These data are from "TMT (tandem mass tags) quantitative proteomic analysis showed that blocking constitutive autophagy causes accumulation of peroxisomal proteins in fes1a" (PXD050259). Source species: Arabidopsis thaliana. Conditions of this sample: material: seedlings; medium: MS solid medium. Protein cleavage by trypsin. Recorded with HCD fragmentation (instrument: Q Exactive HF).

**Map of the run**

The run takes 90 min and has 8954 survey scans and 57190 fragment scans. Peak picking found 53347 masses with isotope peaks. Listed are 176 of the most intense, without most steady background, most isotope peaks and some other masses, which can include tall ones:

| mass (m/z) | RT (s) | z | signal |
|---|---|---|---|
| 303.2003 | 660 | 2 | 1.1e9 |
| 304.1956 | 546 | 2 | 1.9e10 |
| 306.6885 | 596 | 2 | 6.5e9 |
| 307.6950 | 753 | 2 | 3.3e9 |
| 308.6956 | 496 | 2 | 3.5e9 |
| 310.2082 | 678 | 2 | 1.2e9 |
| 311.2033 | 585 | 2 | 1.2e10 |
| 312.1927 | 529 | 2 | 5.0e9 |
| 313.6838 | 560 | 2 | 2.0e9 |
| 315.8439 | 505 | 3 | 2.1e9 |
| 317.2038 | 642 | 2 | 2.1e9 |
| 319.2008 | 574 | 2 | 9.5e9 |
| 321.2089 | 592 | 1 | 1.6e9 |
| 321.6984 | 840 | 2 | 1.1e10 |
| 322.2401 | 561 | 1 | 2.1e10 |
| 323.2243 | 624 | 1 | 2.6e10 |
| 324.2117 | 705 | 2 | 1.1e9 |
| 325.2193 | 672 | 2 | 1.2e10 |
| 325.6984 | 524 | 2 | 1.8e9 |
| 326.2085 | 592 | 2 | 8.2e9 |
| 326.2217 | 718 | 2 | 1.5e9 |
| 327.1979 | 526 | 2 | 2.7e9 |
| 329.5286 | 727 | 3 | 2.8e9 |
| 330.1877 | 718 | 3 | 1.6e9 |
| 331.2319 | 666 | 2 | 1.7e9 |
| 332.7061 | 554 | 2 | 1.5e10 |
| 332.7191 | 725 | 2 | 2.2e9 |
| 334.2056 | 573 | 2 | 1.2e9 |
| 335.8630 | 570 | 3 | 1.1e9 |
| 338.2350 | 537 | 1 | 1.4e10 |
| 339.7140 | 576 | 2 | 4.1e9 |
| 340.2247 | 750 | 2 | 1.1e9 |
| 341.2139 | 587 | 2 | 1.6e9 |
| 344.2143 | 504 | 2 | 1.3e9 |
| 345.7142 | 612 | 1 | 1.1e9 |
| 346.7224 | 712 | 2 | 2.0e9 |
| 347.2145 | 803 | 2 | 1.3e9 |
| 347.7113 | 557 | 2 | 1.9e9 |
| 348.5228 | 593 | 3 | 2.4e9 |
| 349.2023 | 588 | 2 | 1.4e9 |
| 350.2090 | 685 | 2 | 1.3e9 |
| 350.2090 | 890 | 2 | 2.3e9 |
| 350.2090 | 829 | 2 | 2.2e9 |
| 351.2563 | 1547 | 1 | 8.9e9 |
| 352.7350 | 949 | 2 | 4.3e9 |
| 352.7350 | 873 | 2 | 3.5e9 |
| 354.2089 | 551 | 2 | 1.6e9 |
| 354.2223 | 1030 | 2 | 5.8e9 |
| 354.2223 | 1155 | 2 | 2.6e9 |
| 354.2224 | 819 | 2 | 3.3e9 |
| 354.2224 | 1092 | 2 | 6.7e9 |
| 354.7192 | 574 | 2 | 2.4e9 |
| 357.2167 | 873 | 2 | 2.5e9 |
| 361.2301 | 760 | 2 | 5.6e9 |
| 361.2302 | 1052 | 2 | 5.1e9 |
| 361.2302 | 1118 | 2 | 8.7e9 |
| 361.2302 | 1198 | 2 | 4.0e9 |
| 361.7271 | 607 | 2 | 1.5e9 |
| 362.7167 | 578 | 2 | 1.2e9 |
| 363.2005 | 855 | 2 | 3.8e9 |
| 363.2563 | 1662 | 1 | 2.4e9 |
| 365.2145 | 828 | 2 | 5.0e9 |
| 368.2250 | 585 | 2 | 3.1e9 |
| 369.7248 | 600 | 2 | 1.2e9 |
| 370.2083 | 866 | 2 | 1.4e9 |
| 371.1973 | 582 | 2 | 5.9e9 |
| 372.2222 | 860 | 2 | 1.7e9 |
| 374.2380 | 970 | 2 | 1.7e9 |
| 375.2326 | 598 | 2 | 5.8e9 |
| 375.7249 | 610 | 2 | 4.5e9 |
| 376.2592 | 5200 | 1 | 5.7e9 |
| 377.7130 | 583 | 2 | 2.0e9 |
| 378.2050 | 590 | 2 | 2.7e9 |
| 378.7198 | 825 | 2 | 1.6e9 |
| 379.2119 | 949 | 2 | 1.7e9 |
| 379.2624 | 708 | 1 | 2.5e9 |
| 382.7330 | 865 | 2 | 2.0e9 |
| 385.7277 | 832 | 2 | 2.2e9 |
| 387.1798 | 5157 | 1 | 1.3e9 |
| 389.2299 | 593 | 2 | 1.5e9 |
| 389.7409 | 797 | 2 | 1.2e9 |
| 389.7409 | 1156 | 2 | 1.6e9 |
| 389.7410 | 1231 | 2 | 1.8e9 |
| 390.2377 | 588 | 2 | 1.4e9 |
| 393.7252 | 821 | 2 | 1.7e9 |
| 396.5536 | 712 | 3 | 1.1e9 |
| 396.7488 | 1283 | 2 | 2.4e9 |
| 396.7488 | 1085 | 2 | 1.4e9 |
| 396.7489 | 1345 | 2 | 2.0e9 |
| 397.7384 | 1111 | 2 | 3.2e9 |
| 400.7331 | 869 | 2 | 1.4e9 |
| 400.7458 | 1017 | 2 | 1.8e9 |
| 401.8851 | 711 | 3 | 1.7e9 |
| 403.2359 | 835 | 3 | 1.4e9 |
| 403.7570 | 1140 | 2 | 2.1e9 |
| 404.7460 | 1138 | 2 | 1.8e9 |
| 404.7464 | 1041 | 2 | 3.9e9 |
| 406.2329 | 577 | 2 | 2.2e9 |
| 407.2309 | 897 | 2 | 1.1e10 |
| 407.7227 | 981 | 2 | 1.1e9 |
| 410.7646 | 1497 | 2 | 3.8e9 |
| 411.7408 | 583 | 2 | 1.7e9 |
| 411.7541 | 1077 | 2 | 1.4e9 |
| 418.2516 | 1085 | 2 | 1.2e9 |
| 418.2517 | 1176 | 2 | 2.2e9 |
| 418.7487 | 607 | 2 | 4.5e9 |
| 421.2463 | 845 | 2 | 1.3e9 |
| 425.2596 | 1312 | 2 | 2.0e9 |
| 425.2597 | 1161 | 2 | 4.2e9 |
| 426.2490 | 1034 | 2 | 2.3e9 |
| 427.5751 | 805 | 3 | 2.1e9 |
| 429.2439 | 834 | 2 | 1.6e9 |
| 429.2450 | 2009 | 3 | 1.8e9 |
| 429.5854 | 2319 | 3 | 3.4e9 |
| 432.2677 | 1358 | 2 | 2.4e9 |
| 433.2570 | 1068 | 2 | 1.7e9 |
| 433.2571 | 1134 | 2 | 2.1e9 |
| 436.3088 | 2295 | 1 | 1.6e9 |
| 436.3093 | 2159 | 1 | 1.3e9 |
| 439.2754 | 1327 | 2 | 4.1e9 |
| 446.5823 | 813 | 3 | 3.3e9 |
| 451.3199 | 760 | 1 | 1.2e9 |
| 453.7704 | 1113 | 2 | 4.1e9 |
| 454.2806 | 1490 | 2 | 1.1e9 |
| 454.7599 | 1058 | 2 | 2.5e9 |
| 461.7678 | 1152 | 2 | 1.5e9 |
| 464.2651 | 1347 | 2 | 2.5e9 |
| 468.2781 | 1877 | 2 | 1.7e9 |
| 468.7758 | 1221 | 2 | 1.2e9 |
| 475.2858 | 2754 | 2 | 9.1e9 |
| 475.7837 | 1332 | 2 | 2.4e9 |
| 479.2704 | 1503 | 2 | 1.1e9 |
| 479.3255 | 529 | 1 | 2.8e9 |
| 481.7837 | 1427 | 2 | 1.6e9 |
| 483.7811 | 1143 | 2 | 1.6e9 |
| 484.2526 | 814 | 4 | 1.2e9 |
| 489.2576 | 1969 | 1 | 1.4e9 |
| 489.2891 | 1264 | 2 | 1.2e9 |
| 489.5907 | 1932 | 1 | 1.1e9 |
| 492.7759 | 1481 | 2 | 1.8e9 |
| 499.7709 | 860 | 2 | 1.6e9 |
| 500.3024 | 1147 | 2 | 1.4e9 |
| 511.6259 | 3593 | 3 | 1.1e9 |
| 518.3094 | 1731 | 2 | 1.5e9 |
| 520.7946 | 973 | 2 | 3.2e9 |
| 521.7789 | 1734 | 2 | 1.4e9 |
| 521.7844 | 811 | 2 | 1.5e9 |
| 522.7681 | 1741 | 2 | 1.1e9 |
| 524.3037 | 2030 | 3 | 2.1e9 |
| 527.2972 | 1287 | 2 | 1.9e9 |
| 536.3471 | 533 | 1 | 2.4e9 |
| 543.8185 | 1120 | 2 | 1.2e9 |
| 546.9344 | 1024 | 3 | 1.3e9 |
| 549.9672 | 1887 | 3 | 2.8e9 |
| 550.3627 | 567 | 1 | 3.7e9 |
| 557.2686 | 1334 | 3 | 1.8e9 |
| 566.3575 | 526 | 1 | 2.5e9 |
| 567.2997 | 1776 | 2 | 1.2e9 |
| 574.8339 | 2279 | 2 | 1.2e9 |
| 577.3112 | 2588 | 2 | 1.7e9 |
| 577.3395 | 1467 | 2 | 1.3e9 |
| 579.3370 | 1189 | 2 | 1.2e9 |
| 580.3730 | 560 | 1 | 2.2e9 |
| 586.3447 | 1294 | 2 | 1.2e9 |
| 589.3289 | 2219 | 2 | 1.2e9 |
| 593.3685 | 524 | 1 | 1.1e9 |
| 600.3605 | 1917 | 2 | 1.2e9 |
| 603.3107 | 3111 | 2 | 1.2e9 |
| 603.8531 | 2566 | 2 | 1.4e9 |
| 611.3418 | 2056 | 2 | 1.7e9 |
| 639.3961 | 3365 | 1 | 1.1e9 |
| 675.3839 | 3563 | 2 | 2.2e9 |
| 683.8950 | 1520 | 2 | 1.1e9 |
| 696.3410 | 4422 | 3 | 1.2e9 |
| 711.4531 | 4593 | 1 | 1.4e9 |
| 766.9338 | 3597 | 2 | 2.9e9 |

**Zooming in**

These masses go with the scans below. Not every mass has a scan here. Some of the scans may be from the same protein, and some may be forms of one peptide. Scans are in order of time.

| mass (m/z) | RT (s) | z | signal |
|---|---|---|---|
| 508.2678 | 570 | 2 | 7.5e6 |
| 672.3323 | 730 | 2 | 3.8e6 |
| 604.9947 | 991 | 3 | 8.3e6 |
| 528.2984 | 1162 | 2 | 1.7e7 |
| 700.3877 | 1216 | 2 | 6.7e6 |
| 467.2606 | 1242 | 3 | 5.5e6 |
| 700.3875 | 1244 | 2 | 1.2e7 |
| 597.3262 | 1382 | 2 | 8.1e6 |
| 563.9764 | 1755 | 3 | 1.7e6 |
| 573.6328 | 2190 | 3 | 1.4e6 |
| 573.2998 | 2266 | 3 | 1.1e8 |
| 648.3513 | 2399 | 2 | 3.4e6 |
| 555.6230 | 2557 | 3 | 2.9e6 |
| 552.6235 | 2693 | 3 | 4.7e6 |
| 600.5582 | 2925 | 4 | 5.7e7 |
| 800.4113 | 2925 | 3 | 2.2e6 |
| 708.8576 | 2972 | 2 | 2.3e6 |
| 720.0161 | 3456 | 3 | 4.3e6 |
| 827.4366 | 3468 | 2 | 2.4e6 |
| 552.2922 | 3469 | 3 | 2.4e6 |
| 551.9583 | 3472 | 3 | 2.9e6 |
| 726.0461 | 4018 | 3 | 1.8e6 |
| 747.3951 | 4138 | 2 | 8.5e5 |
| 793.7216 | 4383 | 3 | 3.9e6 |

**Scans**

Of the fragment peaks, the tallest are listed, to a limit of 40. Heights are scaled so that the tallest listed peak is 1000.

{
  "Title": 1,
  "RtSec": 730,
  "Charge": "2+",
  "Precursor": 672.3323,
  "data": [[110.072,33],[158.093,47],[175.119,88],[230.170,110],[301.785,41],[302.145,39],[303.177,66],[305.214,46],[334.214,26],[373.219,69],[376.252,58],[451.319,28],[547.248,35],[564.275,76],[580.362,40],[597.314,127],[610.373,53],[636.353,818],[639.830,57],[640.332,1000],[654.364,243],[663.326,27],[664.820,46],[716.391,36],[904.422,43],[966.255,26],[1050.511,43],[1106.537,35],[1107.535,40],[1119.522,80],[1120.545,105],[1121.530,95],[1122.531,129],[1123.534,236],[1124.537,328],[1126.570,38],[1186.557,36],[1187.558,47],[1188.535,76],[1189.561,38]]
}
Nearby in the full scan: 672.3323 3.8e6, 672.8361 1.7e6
Peptide call: [+304.2071]-AGAM[+15.9949]ETGSSGR (confidence 80%) or none of these (confidence 20%)
Peak annotations: y1 +R = 175.119; y6 = 564.275; b1 +[+304.2071]-A = 376.252; y1-NH3 = 158.093; y3-NH3 = 302.145; y6-NH3 = 547.248; b5-CH4SO = 716.391; precursor-CH4SO++ = 640.332; precursor-H2O++ = 663.326; tag ion = 305.214

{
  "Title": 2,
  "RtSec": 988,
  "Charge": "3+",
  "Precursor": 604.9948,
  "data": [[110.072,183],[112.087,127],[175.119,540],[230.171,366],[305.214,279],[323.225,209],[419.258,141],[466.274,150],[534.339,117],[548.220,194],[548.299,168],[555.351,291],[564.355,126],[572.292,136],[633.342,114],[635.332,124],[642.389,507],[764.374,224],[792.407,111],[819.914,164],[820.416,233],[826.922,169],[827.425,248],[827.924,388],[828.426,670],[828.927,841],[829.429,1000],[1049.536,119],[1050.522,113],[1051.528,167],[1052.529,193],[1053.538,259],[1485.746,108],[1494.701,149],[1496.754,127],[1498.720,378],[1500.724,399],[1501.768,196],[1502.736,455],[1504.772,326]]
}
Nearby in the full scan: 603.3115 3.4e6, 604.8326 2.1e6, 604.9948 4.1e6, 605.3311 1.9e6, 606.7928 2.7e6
Peptide call: [+304.2071]-NESEQAENK[+304.2071]R (confidence 90%)
Peak annotations: y1 +R = 175.119; y8++ = 633.342; b1 +[+304.2071]-N = 419.258; b2 +E = 548.299; b3 +S = 635.332; b4 +E = 764.374; imm. R-NH3 = 112.087; tag ion = 305.214

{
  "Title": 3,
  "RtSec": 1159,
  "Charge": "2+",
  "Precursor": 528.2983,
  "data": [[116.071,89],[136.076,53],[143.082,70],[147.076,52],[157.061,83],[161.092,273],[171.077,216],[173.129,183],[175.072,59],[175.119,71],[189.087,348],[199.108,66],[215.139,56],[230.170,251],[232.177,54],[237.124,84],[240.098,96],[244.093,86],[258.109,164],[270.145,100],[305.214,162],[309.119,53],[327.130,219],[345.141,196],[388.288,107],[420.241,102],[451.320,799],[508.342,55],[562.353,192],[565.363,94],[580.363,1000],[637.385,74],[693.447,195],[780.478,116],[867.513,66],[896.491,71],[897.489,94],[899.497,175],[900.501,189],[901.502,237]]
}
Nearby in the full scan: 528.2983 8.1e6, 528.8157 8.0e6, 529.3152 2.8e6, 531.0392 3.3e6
Peptide call: TSSSIEK[+304.2071] (confidence 99%)
Peak annotations: y1 +K[+304.2071] = 451.320; y2 +E = 580.363; y3 +I = 693.447; y4 +S = 780.478; y5 +S = 867.513; b2 +TS = 189.087; y2-H2O = 562.353; b2-H2O = 171.077; b3-H2O = 258.109; b4-H2O = 345.141; a2 = 161.092; int. SS-CO = 147.076; int. SS-H2O = 157.061; int. SS = 175.072; tag ion = 305.214

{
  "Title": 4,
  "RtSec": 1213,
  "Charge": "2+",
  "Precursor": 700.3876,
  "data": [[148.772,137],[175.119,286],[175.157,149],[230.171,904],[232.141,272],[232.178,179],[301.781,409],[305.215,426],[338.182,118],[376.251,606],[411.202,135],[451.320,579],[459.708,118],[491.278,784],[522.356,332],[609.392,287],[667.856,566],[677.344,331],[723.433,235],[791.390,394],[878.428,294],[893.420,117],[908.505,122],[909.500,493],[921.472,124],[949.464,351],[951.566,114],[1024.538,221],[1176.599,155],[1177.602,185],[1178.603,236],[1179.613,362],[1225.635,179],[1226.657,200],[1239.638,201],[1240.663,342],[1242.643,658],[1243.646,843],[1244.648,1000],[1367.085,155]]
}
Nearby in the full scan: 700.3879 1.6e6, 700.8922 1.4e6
Peptide call: [+304.2071]-AN[+0.9840]GENSAK[+304.2071] (confidence 99%)
Peak annotations: y1 +K[+304.2071] = 451.320; y2 +A = 522.356; y3 +S = 609.392; y4 +N = 723.433; y6 +GE = 909.500; y7 +N[+0.9840] = 1024.538; b1 +[+304.2071]-A = 376.251; b2 +N[+0.9840] = 491.278; b4 +GE = 677.344; b5 +N = 791.390; b6 +S = 878.428; b7 +A = 949.464; tag ion = 305.215

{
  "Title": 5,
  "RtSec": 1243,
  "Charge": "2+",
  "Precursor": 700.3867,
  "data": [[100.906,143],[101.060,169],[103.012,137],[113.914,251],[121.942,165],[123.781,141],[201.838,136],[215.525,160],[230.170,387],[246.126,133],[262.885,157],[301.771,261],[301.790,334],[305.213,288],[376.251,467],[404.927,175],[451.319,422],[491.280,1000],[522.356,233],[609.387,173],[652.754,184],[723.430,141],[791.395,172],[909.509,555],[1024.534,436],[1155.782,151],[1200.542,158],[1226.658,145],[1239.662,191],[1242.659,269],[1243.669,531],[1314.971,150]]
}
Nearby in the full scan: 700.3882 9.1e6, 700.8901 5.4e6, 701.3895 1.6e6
Same precursor as scan 4. Recurring here: that scan's b2, b5, y1, y2, y3, y4, y6 and y7.
Peptide call: [+304.2071]-AN[+0.9840]GENSAK[+304.2071] (confidence 99%)
Peak annotations: y1 +K[+304.2071] = 451.319; y2 +A = 522.356; y3 +S = 609.387; y4 +N = 723.430; y6 +GE = 909.509; y7 +N[+0.9840] = 1024.534; b1 +[+304.2071]-A = 376.251; b2 +N[+0.9840] = 491.280; b5 +GEN = 791.395; tag ion = 305.213

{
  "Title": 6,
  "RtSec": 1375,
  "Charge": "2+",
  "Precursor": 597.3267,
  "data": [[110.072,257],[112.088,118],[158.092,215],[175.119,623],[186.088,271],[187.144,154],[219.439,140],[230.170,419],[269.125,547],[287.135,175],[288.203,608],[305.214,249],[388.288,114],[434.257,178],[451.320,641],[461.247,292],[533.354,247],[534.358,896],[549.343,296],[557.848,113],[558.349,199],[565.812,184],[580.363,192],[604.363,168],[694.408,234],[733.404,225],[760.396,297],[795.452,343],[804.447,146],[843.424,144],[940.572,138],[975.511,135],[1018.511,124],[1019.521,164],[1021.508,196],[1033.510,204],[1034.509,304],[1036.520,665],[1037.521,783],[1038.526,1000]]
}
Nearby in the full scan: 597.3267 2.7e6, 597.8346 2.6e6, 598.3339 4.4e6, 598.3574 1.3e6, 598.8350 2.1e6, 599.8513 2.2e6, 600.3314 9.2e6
Peptide call: [+304.2071]-EGLEASQR (confidence 99%)
Peak annotations: y1 +R = 175.119; y4 +ASQ = 461.247; y7 +GLE = 760.396; b1 +[+304.2071]-E = 434.257; b3 +GL = 604.363; b4 +E = 733.404; b5 +A = 804.447; y1-NH3 = 158.092; y5-NH3++ = 287.135; imm. R-NH3 = 112.088; tag ion = 305.214

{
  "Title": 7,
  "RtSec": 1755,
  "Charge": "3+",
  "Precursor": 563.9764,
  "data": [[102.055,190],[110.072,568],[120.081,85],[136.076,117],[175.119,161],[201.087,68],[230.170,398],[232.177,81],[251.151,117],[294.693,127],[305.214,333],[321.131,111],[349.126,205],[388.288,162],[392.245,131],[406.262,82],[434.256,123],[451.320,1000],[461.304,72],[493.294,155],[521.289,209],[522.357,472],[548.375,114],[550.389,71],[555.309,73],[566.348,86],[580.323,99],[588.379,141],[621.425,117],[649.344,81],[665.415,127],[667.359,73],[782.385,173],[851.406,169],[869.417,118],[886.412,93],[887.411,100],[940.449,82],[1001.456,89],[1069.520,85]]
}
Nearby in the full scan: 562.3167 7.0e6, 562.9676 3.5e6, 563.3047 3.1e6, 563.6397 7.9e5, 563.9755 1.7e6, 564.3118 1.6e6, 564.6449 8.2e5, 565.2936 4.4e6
Peptide call: [+304.2071]-TSSSDSAEVAK[+304.2071] (confidence 99%)
Peak annotations: y1 +K[+304.2071] = 451.320; y2 +A = 522.357; y3 +V = 621.425; b1 +[+304.2071]-T = 406.262; b2 +S = 493.294; b3 +S = 580.323; b4 +S = 667.359; b5 +D = 782.385; b6 +S = 869.417; b7 +A = 940.449; b4-H2O = 649.344; b6-H2O = 851.406; imm. E = 102.055; tag ion = 305.214

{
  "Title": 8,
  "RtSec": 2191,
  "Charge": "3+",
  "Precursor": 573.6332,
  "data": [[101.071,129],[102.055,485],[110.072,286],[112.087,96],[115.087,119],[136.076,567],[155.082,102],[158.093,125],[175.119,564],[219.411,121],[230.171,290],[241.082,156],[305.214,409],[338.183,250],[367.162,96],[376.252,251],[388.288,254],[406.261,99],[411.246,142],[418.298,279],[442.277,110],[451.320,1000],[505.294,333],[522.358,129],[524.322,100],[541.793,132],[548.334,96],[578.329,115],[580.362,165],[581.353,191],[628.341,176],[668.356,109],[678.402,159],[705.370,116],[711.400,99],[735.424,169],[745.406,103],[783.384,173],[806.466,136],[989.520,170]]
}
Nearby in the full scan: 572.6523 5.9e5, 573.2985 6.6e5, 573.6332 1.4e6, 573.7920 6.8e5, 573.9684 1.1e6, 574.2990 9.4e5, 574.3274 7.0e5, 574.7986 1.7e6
Peptide call: [+304.2071]-AEYDEAGPGIVHR with an M+1 precursor (confidence 99%)
Peak annotations: y1 +R = 175.119; y3 +VH = 411.246; y5 +GI = 581.353; y6 +P = 678.402; y7 +G = 735.424; y8 +A = 806.466; b1 +[+304.2071]-A = 376.252; b2 +E = 505.294; b3 +Y = 668.356; b4 +D = 783.384; y1-NH3 = 158.093; imm. E = 102.055; imm. H = 110.072; imm. R-NH3 = 112.087; imm. Y = 136.076; tag ion = 305.214

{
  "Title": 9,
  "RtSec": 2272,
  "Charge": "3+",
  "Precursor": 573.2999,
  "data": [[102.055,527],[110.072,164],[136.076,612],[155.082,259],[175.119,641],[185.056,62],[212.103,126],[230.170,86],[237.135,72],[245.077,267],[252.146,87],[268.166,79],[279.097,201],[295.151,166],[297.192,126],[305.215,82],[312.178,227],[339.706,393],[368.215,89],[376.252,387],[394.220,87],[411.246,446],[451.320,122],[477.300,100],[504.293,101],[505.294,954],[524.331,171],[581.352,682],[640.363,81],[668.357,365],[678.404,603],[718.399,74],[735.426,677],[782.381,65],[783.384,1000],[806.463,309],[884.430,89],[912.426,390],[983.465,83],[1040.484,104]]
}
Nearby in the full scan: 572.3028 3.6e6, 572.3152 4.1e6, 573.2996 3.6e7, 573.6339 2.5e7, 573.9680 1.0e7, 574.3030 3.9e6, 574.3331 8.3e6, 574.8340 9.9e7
Peptide call: [+304.2071]-AEYDEAGPGIVHR (confidence 99%)
Peak annotations: y1 +R = 175.119; y2 +H = 312.178; y3 +V = 411.246; y4 +I = 524.331; y5 +G = 581.352; y6 +P = 678.404; y6++ = 339.706; y7 +G = 735.426; y7++ = 368.215; y8 +A = 806.463; b1 +[+304.2071]-A = 376.252; b2 +E = 505.294; b3 +Y = 668.357; b4 +D = 783.384; b5 +E = 912.426; b6 +A = 983.465; b7 +G = 1040.484; y2-NH3 = 295.151; y3-NH3 = 394.220; y7-NH3 = 718.399; a2 = 477.300; a3 = 640.363; a5 = 884.430; int. GP = 155.082; int. GPG = 212.103; int. VH = 237.135; int. DE = 245.077; int. PGI = 268.166; int. YD = 279.097; int. PGIVH = 504.293; imm. E = 102.055; imm. H = 110.072; imm. Y = 136.076; tag ion = 305.215

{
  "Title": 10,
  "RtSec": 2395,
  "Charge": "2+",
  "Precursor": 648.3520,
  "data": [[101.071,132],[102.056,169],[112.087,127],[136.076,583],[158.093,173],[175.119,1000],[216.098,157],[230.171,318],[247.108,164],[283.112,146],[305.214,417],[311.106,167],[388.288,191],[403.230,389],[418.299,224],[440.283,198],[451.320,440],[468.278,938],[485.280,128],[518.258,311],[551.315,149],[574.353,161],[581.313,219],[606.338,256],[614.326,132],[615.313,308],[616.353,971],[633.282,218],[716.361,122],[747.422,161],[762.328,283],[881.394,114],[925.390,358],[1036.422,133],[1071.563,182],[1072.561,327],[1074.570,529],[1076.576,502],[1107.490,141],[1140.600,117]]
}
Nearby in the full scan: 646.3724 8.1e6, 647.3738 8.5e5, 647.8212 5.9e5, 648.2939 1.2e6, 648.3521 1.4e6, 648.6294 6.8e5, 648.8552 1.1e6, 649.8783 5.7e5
Peptide call: [+304.2071]-LAEEM[+15.9949]LNR (confidence 55%) or none of these (confidence 45%)
Peak annotations: y1 +R = 175.119; b1 +[+304.2071]-L = 418.299; b4 +AEE = 747.422; y1-NH3 = 158.093; y4-CH4SO = 485.280; y5-CH4SO = 614.326; precursor-CH4SO++ = 616.353; imm. E = 102.056; imm. R-NH3 = 112.087; tag ion = 305.214
Probably co-isolated: [+304.2071]-YM[+15.9949]TSSQYEDDVER, charge 3, m/z 648.30; its peaks: y3 = 403.230; y4 = 518.258; b2 = 615.313; y5 = 633.282; b3 = 716.361; y6 = 762.328; y7 = 925.390

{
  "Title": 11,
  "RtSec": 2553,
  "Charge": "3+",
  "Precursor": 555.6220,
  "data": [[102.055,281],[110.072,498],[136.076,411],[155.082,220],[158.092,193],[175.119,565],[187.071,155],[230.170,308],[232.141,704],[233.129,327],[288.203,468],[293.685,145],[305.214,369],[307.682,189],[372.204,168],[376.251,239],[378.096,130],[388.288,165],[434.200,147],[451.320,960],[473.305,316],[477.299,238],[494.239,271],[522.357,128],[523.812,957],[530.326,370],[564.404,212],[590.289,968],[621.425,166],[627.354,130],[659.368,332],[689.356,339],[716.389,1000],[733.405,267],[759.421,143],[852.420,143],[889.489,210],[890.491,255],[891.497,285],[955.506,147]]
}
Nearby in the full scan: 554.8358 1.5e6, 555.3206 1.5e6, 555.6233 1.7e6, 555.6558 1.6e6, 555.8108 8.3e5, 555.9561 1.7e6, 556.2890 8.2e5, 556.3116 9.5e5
Peptide call: [+304.2071]-PAGEGPYVGVSDGR (confidence 99%)
Peak annotations: y1 +R = 175.119; y2 +G = 232.141; y4 +SD = 434.200; y6 +GV = 590.289; y7 +V = 689.356; y8 +Y = 852.420; b2 +[+304.2071]-PA = 473.305; b3 +G = 530.326; b4 +E = 659.368; b5 +G = 716.389; y1-NH3 = 158.092; int. GP = 155.082; int. GE = 187.071; imm. E = 102.055; imm. Y = 136.076; tag ion = 305.214

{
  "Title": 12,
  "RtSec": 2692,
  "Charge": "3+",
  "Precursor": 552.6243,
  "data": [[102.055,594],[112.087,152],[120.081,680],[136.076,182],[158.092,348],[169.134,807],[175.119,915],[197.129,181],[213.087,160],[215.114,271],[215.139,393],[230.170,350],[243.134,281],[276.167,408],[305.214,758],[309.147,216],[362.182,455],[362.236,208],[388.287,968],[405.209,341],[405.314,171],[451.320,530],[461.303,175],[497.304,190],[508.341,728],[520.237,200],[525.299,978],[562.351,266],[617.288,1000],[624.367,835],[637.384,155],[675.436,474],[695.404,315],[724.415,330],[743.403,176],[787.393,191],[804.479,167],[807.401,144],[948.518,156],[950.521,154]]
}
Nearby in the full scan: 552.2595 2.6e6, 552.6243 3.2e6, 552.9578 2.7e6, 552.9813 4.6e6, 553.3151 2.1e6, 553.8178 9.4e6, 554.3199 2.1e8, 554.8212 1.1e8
Peptide call: [+304.2071]-GYVASSGLPDETR (confidence 99%)
Peak annotations: y1 +R = 175.119; y2 +T = 276.167; y3 +E = 405.209; y4 +D = 520.237; y5 +P = 617.288; y5++ = 309.147; y7 +GL = 787.393; b1 +[+304.2071]-G = 362.236; b2 +Y = 525.299; b3 +V = 624.367; b4 +A = 695.404; y1-NH3 = 158.092; a2 = 497.304; imm. E = 102.055; imm. R-NH3 = 112.087; imm. Y = 136.076; tag ion = 305.214

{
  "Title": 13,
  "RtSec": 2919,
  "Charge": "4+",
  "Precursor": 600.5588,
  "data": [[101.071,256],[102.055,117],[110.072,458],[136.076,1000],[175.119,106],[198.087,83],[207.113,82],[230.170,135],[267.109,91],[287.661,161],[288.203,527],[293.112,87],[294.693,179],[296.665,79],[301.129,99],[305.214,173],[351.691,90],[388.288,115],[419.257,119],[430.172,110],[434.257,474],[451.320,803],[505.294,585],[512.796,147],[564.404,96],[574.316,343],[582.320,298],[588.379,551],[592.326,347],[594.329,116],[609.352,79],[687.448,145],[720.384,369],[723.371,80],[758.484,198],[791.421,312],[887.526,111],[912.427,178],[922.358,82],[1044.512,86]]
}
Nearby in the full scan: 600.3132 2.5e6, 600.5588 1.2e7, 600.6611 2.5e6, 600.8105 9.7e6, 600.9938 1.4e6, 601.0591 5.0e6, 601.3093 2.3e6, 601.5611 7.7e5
Peptide call: [+304.2071]-EASQAYEEYHEAVHK[+304.2071] (confidence 99%)
Peak annotations: y1 +K[+304.2071] = 451.320; y2 +H = 588.379; y2++ = 294.693; y3 +V = 687.448; y4 +A = 758.484; y5 +E = 887.526; y6++ +H = 512.796; y7++ +Y = 594.329; y9++ +EE = 723.371; b1 +[+304.2071]-E = 434.257; b2 +A = 505.294; b3 +S = 592.326; b4 +Q = 720.384; b5 +A = 791.421; b3-H2O = 574.316; int. HE = 267.109; int. YE = 293.112; int. YH = 301.129; int. EYH = 430.172; imm. Q = 101.071; imm. E = 102.055; imm. H = 110.072; imm. Y = 136.076; tag ion = 305.214

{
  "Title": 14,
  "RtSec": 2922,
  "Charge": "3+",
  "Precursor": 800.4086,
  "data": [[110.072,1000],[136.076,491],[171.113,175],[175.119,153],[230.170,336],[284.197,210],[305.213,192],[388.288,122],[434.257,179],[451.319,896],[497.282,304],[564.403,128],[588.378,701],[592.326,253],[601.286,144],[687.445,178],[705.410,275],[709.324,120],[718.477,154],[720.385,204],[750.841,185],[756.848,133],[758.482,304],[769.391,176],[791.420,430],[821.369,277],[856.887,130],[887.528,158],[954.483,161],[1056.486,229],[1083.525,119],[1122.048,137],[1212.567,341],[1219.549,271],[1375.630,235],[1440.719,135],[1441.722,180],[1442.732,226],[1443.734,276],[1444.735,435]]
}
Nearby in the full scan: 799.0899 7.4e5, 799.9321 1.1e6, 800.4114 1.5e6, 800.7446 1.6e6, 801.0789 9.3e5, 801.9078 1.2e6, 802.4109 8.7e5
Same neutral mass as scan 13, at another charge and at about the same time. Recurring here: scan 13's b3, b4, b5, y1, y2, y3, y4 and y5.
Peptide call: [+304.2071]-EASQAYEEYHEAVHK[+304.2071] (confidence 99%)
Peak annotations: y1 +K[+304.2071] = 451.319; y2 +H = 588.378; y3 +V = 687.445; y4 +A = 758.482; y5 +E = 887.528; b1 +[+304.2071]-E = 434.257; b3 +AS = 592.326; b4 +Q = 720.385; b5 +A = 791.420; b6 +Y = 954.483; b7 +E = 1083.525; b8 +E = 1212.567; b9 +Y = 1375.630; b10++ +H = 756.848; b11++ +E = 821.369; b12++ +A = 856.887; int. AV = 171.113; imm. H = 110.072; imm. Y = 136.076; tag ion = 305.213

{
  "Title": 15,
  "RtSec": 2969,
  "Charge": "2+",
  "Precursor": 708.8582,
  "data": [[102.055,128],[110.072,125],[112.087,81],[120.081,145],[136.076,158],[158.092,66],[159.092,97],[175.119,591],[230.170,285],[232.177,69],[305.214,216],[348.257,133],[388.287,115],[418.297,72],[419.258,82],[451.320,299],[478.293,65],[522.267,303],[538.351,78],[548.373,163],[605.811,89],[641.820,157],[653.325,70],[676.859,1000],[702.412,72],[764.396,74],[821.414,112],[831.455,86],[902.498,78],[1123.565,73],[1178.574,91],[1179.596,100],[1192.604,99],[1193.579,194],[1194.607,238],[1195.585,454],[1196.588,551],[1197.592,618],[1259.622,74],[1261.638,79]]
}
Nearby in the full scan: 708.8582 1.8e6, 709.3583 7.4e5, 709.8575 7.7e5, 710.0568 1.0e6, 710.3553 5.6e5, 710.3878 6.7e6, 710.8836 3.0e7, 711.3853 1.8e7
Peptide call: [+304.2071]-NSM[+15.9949]LEAFER (confidence 99%)
Peak annotations: y1 +R = 175.119; y4 +AFE = 522.267; y6 +LE = 764.396; b1 +[+304.2071]-N = 419.258; b3 +SM[+15.9949] = 653.325; y1-NH3 = 158.092; b4-CH4SO = 702.412; b5-CH4SO = 831.455; a2 = 478.293; precursor-CH4SO++ = 676.859; imm. E = 102.055; imm. R-NH3 = 112.087; imm. F = 120.081; tag ion = 305.214

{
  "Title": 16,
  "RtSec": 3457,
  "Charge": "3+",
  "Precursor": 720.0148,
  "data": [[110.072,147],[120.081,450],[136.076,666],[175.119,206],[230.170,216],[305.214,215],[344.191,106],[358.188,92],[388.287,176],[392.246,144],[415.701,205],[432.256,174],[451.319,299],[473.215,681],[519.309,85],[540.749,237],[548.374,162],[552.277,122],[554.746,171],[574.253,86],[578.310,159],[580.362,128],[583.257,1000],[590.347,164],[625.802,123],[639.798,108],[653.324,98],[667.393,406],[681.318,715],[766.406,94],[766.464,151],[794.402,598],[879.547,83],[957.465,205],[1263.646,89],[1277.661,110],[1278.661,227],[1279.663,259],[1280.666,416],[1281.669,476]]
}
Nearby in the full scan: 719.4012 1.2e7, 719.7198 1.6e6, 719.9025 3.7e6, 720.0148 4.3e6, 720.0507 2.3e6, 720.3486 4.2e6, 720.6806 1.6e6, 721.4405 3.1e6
Peptide call: [+304.2071]-SC[+57.0215]EIYFSGDNK[+304.2071]DD (confidence 90%)
Peak annotations: b1 +[+304.2071]-S = 392.246; b2 +C[+57.0215] = 552.277; b3 +E = 681.318; b4 +I = 794.402; b5 +Y = 957.465; a3 = 653.324; a4 = 766.406; imm. F = 120.081; imm. Y = 136.076; tag ion = 305.214

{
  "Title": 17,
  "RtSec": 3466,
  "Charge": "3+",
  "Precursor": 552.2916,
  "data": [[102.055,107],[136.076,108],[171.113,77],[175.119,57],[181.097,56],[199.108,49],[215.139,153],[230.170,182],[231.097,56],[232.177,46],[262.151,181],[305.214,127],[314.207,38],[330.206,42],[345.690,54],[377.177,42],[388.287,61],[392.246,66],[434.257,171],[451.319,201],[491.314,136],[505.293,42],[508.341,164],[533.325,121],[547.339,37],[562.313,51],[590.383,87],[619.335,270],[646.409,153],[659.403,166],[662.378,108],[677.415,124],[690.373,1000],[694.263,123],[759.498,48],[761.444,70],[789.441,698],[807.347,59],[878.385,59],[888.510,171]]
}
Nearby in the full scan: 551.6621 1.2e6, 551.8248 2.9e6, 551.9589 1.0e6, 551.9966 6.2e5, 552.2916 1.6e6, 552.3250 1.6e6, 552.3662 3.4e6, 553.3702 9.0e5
Peptide call: [+304.2071]-SVVSVALSDDDSR with an M+1 precursor (confidence 99%)
Peak annotations: y1 +R = 175.119; y2 +S = 262.151; y3 +D = 377.177; y6 +SDD = 694.263; y7 +L = 807.347; y8 +A = 878.385; b1 +[+304.2071]-S = 392.246; b2 +V = 491.314; b3 +V = 590.383; b4 +S = 677.415; b4-H2O = 659.403; tag ion = 305.214

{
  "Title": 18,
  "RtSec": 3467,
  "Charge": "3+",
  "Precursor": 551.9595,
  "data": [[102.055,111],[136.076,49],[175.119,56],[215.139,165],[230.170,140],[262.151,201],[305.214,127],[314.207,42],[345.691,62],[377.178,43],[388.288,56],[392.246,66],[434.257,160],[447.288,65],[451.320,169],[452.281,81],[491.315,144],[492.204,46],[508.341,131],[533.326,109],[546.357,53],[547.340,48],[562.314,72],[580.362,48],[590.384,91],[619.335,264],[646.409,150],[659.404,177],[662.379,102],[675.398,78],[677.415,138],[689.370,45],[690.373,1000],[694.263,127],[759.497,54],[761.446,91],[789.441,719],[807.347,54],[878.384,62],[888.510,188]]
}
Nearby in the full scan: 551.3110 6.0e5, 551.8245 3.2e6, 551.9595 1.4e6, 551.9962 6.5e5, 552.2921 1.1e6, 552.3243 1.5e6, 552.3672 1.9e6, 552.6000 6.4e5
Peptide call: [+304.2071]-SVVSVALSDDDSR (confidence 99%)
Peak annotations: y1 +R = 175.119; y2 +S = 262.151; y3 +D = 377.178; y4 +D = 492.204; y6 +SD = 694.263; y7 +L = 807.347; y8 +A = 878.384; b1 +[+304.2071]-S = 392.246; b2 +V = 491.315; b3 +V = 590.384; b4 +S = 677.415; b4-H2O = 659.404; tag ion = 305.214

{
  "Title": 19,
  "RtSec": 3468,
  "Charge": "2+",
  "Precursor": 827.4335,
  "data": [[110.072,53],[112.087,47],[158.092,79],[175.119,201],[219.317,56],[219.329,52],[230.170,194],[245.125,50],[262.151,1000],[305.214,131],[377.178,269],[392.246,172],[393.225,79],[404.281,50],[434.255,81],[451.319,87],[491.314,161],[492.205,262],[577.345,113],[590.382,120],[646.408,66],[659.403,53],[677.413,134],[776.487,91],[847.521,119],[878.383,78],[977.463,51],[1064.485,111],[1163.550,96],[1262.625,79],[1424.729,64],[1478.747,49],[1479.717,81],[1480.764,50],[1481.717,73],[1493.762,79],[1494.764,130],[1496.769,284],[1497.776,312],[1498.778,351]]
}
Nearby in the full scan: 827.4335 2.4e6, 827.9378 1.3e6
The same neutral mass as scan 18, at another charge and at about the same time. Shared peaks include that scan's b2, b3, b4, y1, y2, y3, y4 and y8.
Peptide call: [+304.2071]-SVVSVALSDDDSR (confidence 99%)
Peak annotations: y1 +R = 175.119; y2 +S = 262.151; y3 +D = 377.178; y4 +D = 492.205; y8 = 878.383; y10 +SV = 1064.485; y11 +V = 1163.550; y12 +V = 1262.625; b1 +[+304.2071]-S = 392.246; b2 +V = 491.314; b3 +V = 590.382; b4 +S = 677.413; b5 +V = 776.487; b6 +A = 847.521; y1-NH3 = 158.092; y2-NH3 = 245.125; b4-H2O = 659.403; imm. R-NH3 = 112.087; tag ion = 305.214

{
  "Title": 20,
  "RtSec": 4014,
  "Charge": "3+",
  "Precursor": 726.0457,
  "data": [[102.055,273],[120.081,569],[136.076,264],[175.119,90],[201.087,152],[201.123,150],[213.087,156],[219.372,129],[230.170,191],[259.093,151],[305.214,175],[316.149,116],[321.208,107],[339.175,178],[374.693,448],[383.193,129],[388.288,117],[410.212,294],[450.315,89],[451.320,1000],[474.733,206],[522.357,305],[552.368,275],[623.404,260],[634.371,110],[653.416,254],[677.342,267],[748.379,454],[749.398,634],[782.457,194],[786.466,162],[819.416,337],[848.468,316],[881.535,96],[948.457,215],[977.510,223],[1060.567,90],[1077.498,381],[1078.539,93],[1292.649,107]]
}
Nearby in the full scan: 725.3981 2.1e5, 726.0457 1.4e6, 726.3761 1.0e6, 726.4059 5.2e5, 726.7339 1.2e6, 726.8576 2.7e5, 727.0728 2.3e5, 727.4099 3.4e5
Peptide call: [+304.2071]-DEQAAEEFAVETTK[+304.2071] (confidence 99%)
Peak annotations: y1 +K[+304.2071] = 451.320; y2 +T = 552.368; y3 +T = 653.416; y4 +E = 782.457; b3 +[+304.2071]-DEQ = 677.342; b4 +A = 748.379; b5 +A = 819.416; b6 +E = 948.457; b7 +E = 1077.498; int. AE = 201.087; int. EE = 259.093; imm. E = 102.055; imm. F = 120.081; tag ion = 305.214

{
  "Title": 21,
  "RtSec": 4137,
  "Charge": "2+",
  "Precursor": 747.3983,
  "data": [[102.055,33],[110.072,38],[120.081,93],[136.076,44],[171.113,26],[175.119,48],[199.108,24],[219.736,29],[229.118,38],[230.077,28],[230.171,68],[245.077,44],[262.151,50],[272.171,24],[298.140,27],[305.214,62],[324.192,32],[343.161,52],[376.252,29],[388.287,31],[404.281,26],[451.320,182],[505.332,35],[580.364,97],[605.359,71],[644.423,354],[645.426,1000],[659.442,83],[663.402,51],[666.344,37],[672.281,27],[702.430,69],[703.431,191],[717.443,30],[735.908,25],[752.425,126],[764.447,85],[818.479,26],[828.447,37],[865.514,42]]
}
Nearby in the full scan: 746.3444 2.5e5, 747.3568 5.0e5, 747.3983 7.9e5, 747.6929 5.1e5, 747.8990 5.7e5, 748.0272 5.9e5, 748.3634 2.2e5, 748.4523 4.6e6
Peptide call: unidentified

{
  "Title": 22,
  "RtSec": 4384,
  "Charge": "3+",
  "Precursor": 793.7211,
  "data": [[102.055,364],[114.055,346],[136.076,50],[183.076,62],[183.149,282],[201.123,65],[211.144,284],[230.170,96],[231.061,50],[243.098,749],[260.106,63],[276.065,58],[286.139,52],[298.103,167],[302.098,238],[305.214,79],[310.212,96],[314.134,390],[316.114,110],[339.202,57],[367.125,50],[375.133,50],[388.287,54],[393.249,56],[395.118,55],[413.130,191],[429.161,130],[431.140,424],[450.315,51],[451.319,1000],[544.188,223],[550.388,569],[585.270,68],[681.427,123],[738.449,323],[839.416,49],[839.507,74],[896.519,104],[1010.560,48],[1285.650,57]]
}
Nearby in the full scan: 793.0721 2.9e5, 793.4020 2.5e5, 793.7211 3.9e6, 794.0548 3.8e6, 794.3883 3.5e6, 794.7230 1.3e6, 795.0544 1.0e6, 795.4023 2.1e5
Peptide call: [+42.0106]-AEADDIQPIVC[+57.0215]DNGTGMVK[+304.2071] (confidence 99%)
Peak annotations: y1 +K[+304.2071] = 451.319; y2 +V = 550.388; y3 +M = 681.427; y4 +G = 738.449; y6 +GT = 896.519; y7 +N = 1010.560; b1 +[+42.0106]-A = 114.055; b2 +E = 243.098; b3 +A = 314.134; b4 +D = 429.161; b5 +D = 544.188; a3 = 286.139; int. PI-CO = 183.149; int. PI = 211.144; int. DD = 231.061; int. VC[+57.0215] = 260.106; int. C[+57.0215]D = 276.065; int. EAD-H2O = 298.103; int. ADD = 302.098; int. PIV = 310.212; int. EAD = 316.114; int. IQP = 339.202; int. VC[+57.0215]D = 375.133; int. EADD = 431.140; int. PIVC[+57.0215]D = 585.270; imm. E = 102.055; tag ion = 305.214

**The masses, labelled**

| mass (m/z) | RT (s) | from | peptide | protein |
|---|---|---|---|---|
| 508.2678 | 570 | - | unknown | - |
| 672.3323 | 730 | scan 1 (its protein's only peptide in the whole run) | [+304.2071]-AGAM[+15.9949]ETGSSGR (uncertain) | TUN, if the peptide is right (rests on one peptide) |
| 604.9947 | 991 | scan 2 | [+304.2071]-NESEQAENK[+304.2071]R | NAI2 |
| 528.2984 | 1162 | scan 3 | TSSSIEK[+304.2071] | ACT2 (or a close relative) |
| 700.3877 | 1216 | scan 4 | [+304.2071]-AN[+0.9840]GENSAK[+304.2071] | NAI2 |
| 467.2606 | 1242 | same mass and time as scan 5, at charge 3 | [+304.2071]-AN[+0.9840]GENSAK[+304.2071] | NAI2 |
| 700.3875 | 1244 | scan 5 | [+304.2071]-AN[+0.9840]GENSAK[+304.2071] | NAI2 |
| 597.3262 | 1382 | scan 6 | [+304.2071]-EGLEASQR | NAI2 |
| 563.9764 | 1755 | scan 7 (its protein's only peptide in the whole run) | [+304.2071]-TSSSDSAEVAK[+304.2071] | COIL (rests on one peptide) |
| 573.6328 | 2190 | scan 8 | [+304.2071]-AEYDEAGPGIVHR with an M+1 precursor | ACT2 (or a close relative) |
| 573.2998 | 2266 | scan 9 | [+304.2071]-AEYDEAGPGIVHR | ACT2 (or a close relative) |
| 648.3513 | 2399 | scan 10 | [+304.2071]-LAEEM[+15.9949]LNR (uncertain) | YAO, if the peptide is right |
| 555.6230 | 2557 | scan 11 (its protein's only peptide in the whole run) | [+304.2071]-PAGEGPYVGVSDGR | SSL10 (rests on one peptide) |
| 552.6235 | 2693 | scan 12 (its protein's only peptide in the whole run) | [+304.2071]-GYVASSGLPDETR | LSG1-1 (rests on one peptide) |
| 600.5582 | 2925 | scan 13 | [+304.2071]-EASQAYEEYHEAVHK[+304.2071] | NAI2 |
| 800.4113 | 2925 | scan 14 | [+304.2071]-EASQAYEEYHEAVHK[+304.2071] | NAI2 |
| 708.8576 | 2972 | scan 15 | [+304.2071]-NSM[+15.9949]LEAFER | NAI2 |
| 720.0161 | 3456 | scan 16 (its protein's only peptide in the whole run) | [+304.2071]-SC[+57.0215]EIYFSGDNK[+304.2071]DD | DUF7733 domain-containing protein (A0A178U9Q7) (rests on one peptide) |
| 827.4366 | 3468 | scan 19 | [+304.2071]-SVVSVALSDDDSR | YAO |
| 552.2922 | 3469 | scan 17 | [+304.2071]-SVVSVALSDDDSR with an M+1 precursor | YAO |
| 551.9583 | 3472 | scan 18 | [+304.2071]-SVVSVALSDDDSR | YAO |
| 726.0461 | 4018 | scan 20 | [+304.2071]-DEQAAEEFAVETTK[+304.2071] | NAI2 |
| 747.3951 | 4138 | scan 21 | unknown | - |
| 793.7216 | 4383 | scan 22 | [+42.0106]-AEADDIQPIVC[+57.0215]DNGTGMVK[+304.2071] | ACT2 |

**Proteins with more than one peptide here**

- Scans 2, 4, 5, 6, 13, 14, 15 and 20: 6 peptides of TSA1-like protein (NAI2, Q9LSB4). These scans cover residues 440-458, 468-475, 644-651, 728-742 and 745-758 of its 772 residues.
- Scans 3, 8, 9 and 22: 3 peptides of Actin-2 (ACT2, Q96292). These scans cover residues 2-20, 234-240 and 362-374 of its 377 residues. 2 of the peptides could also come from a close relative.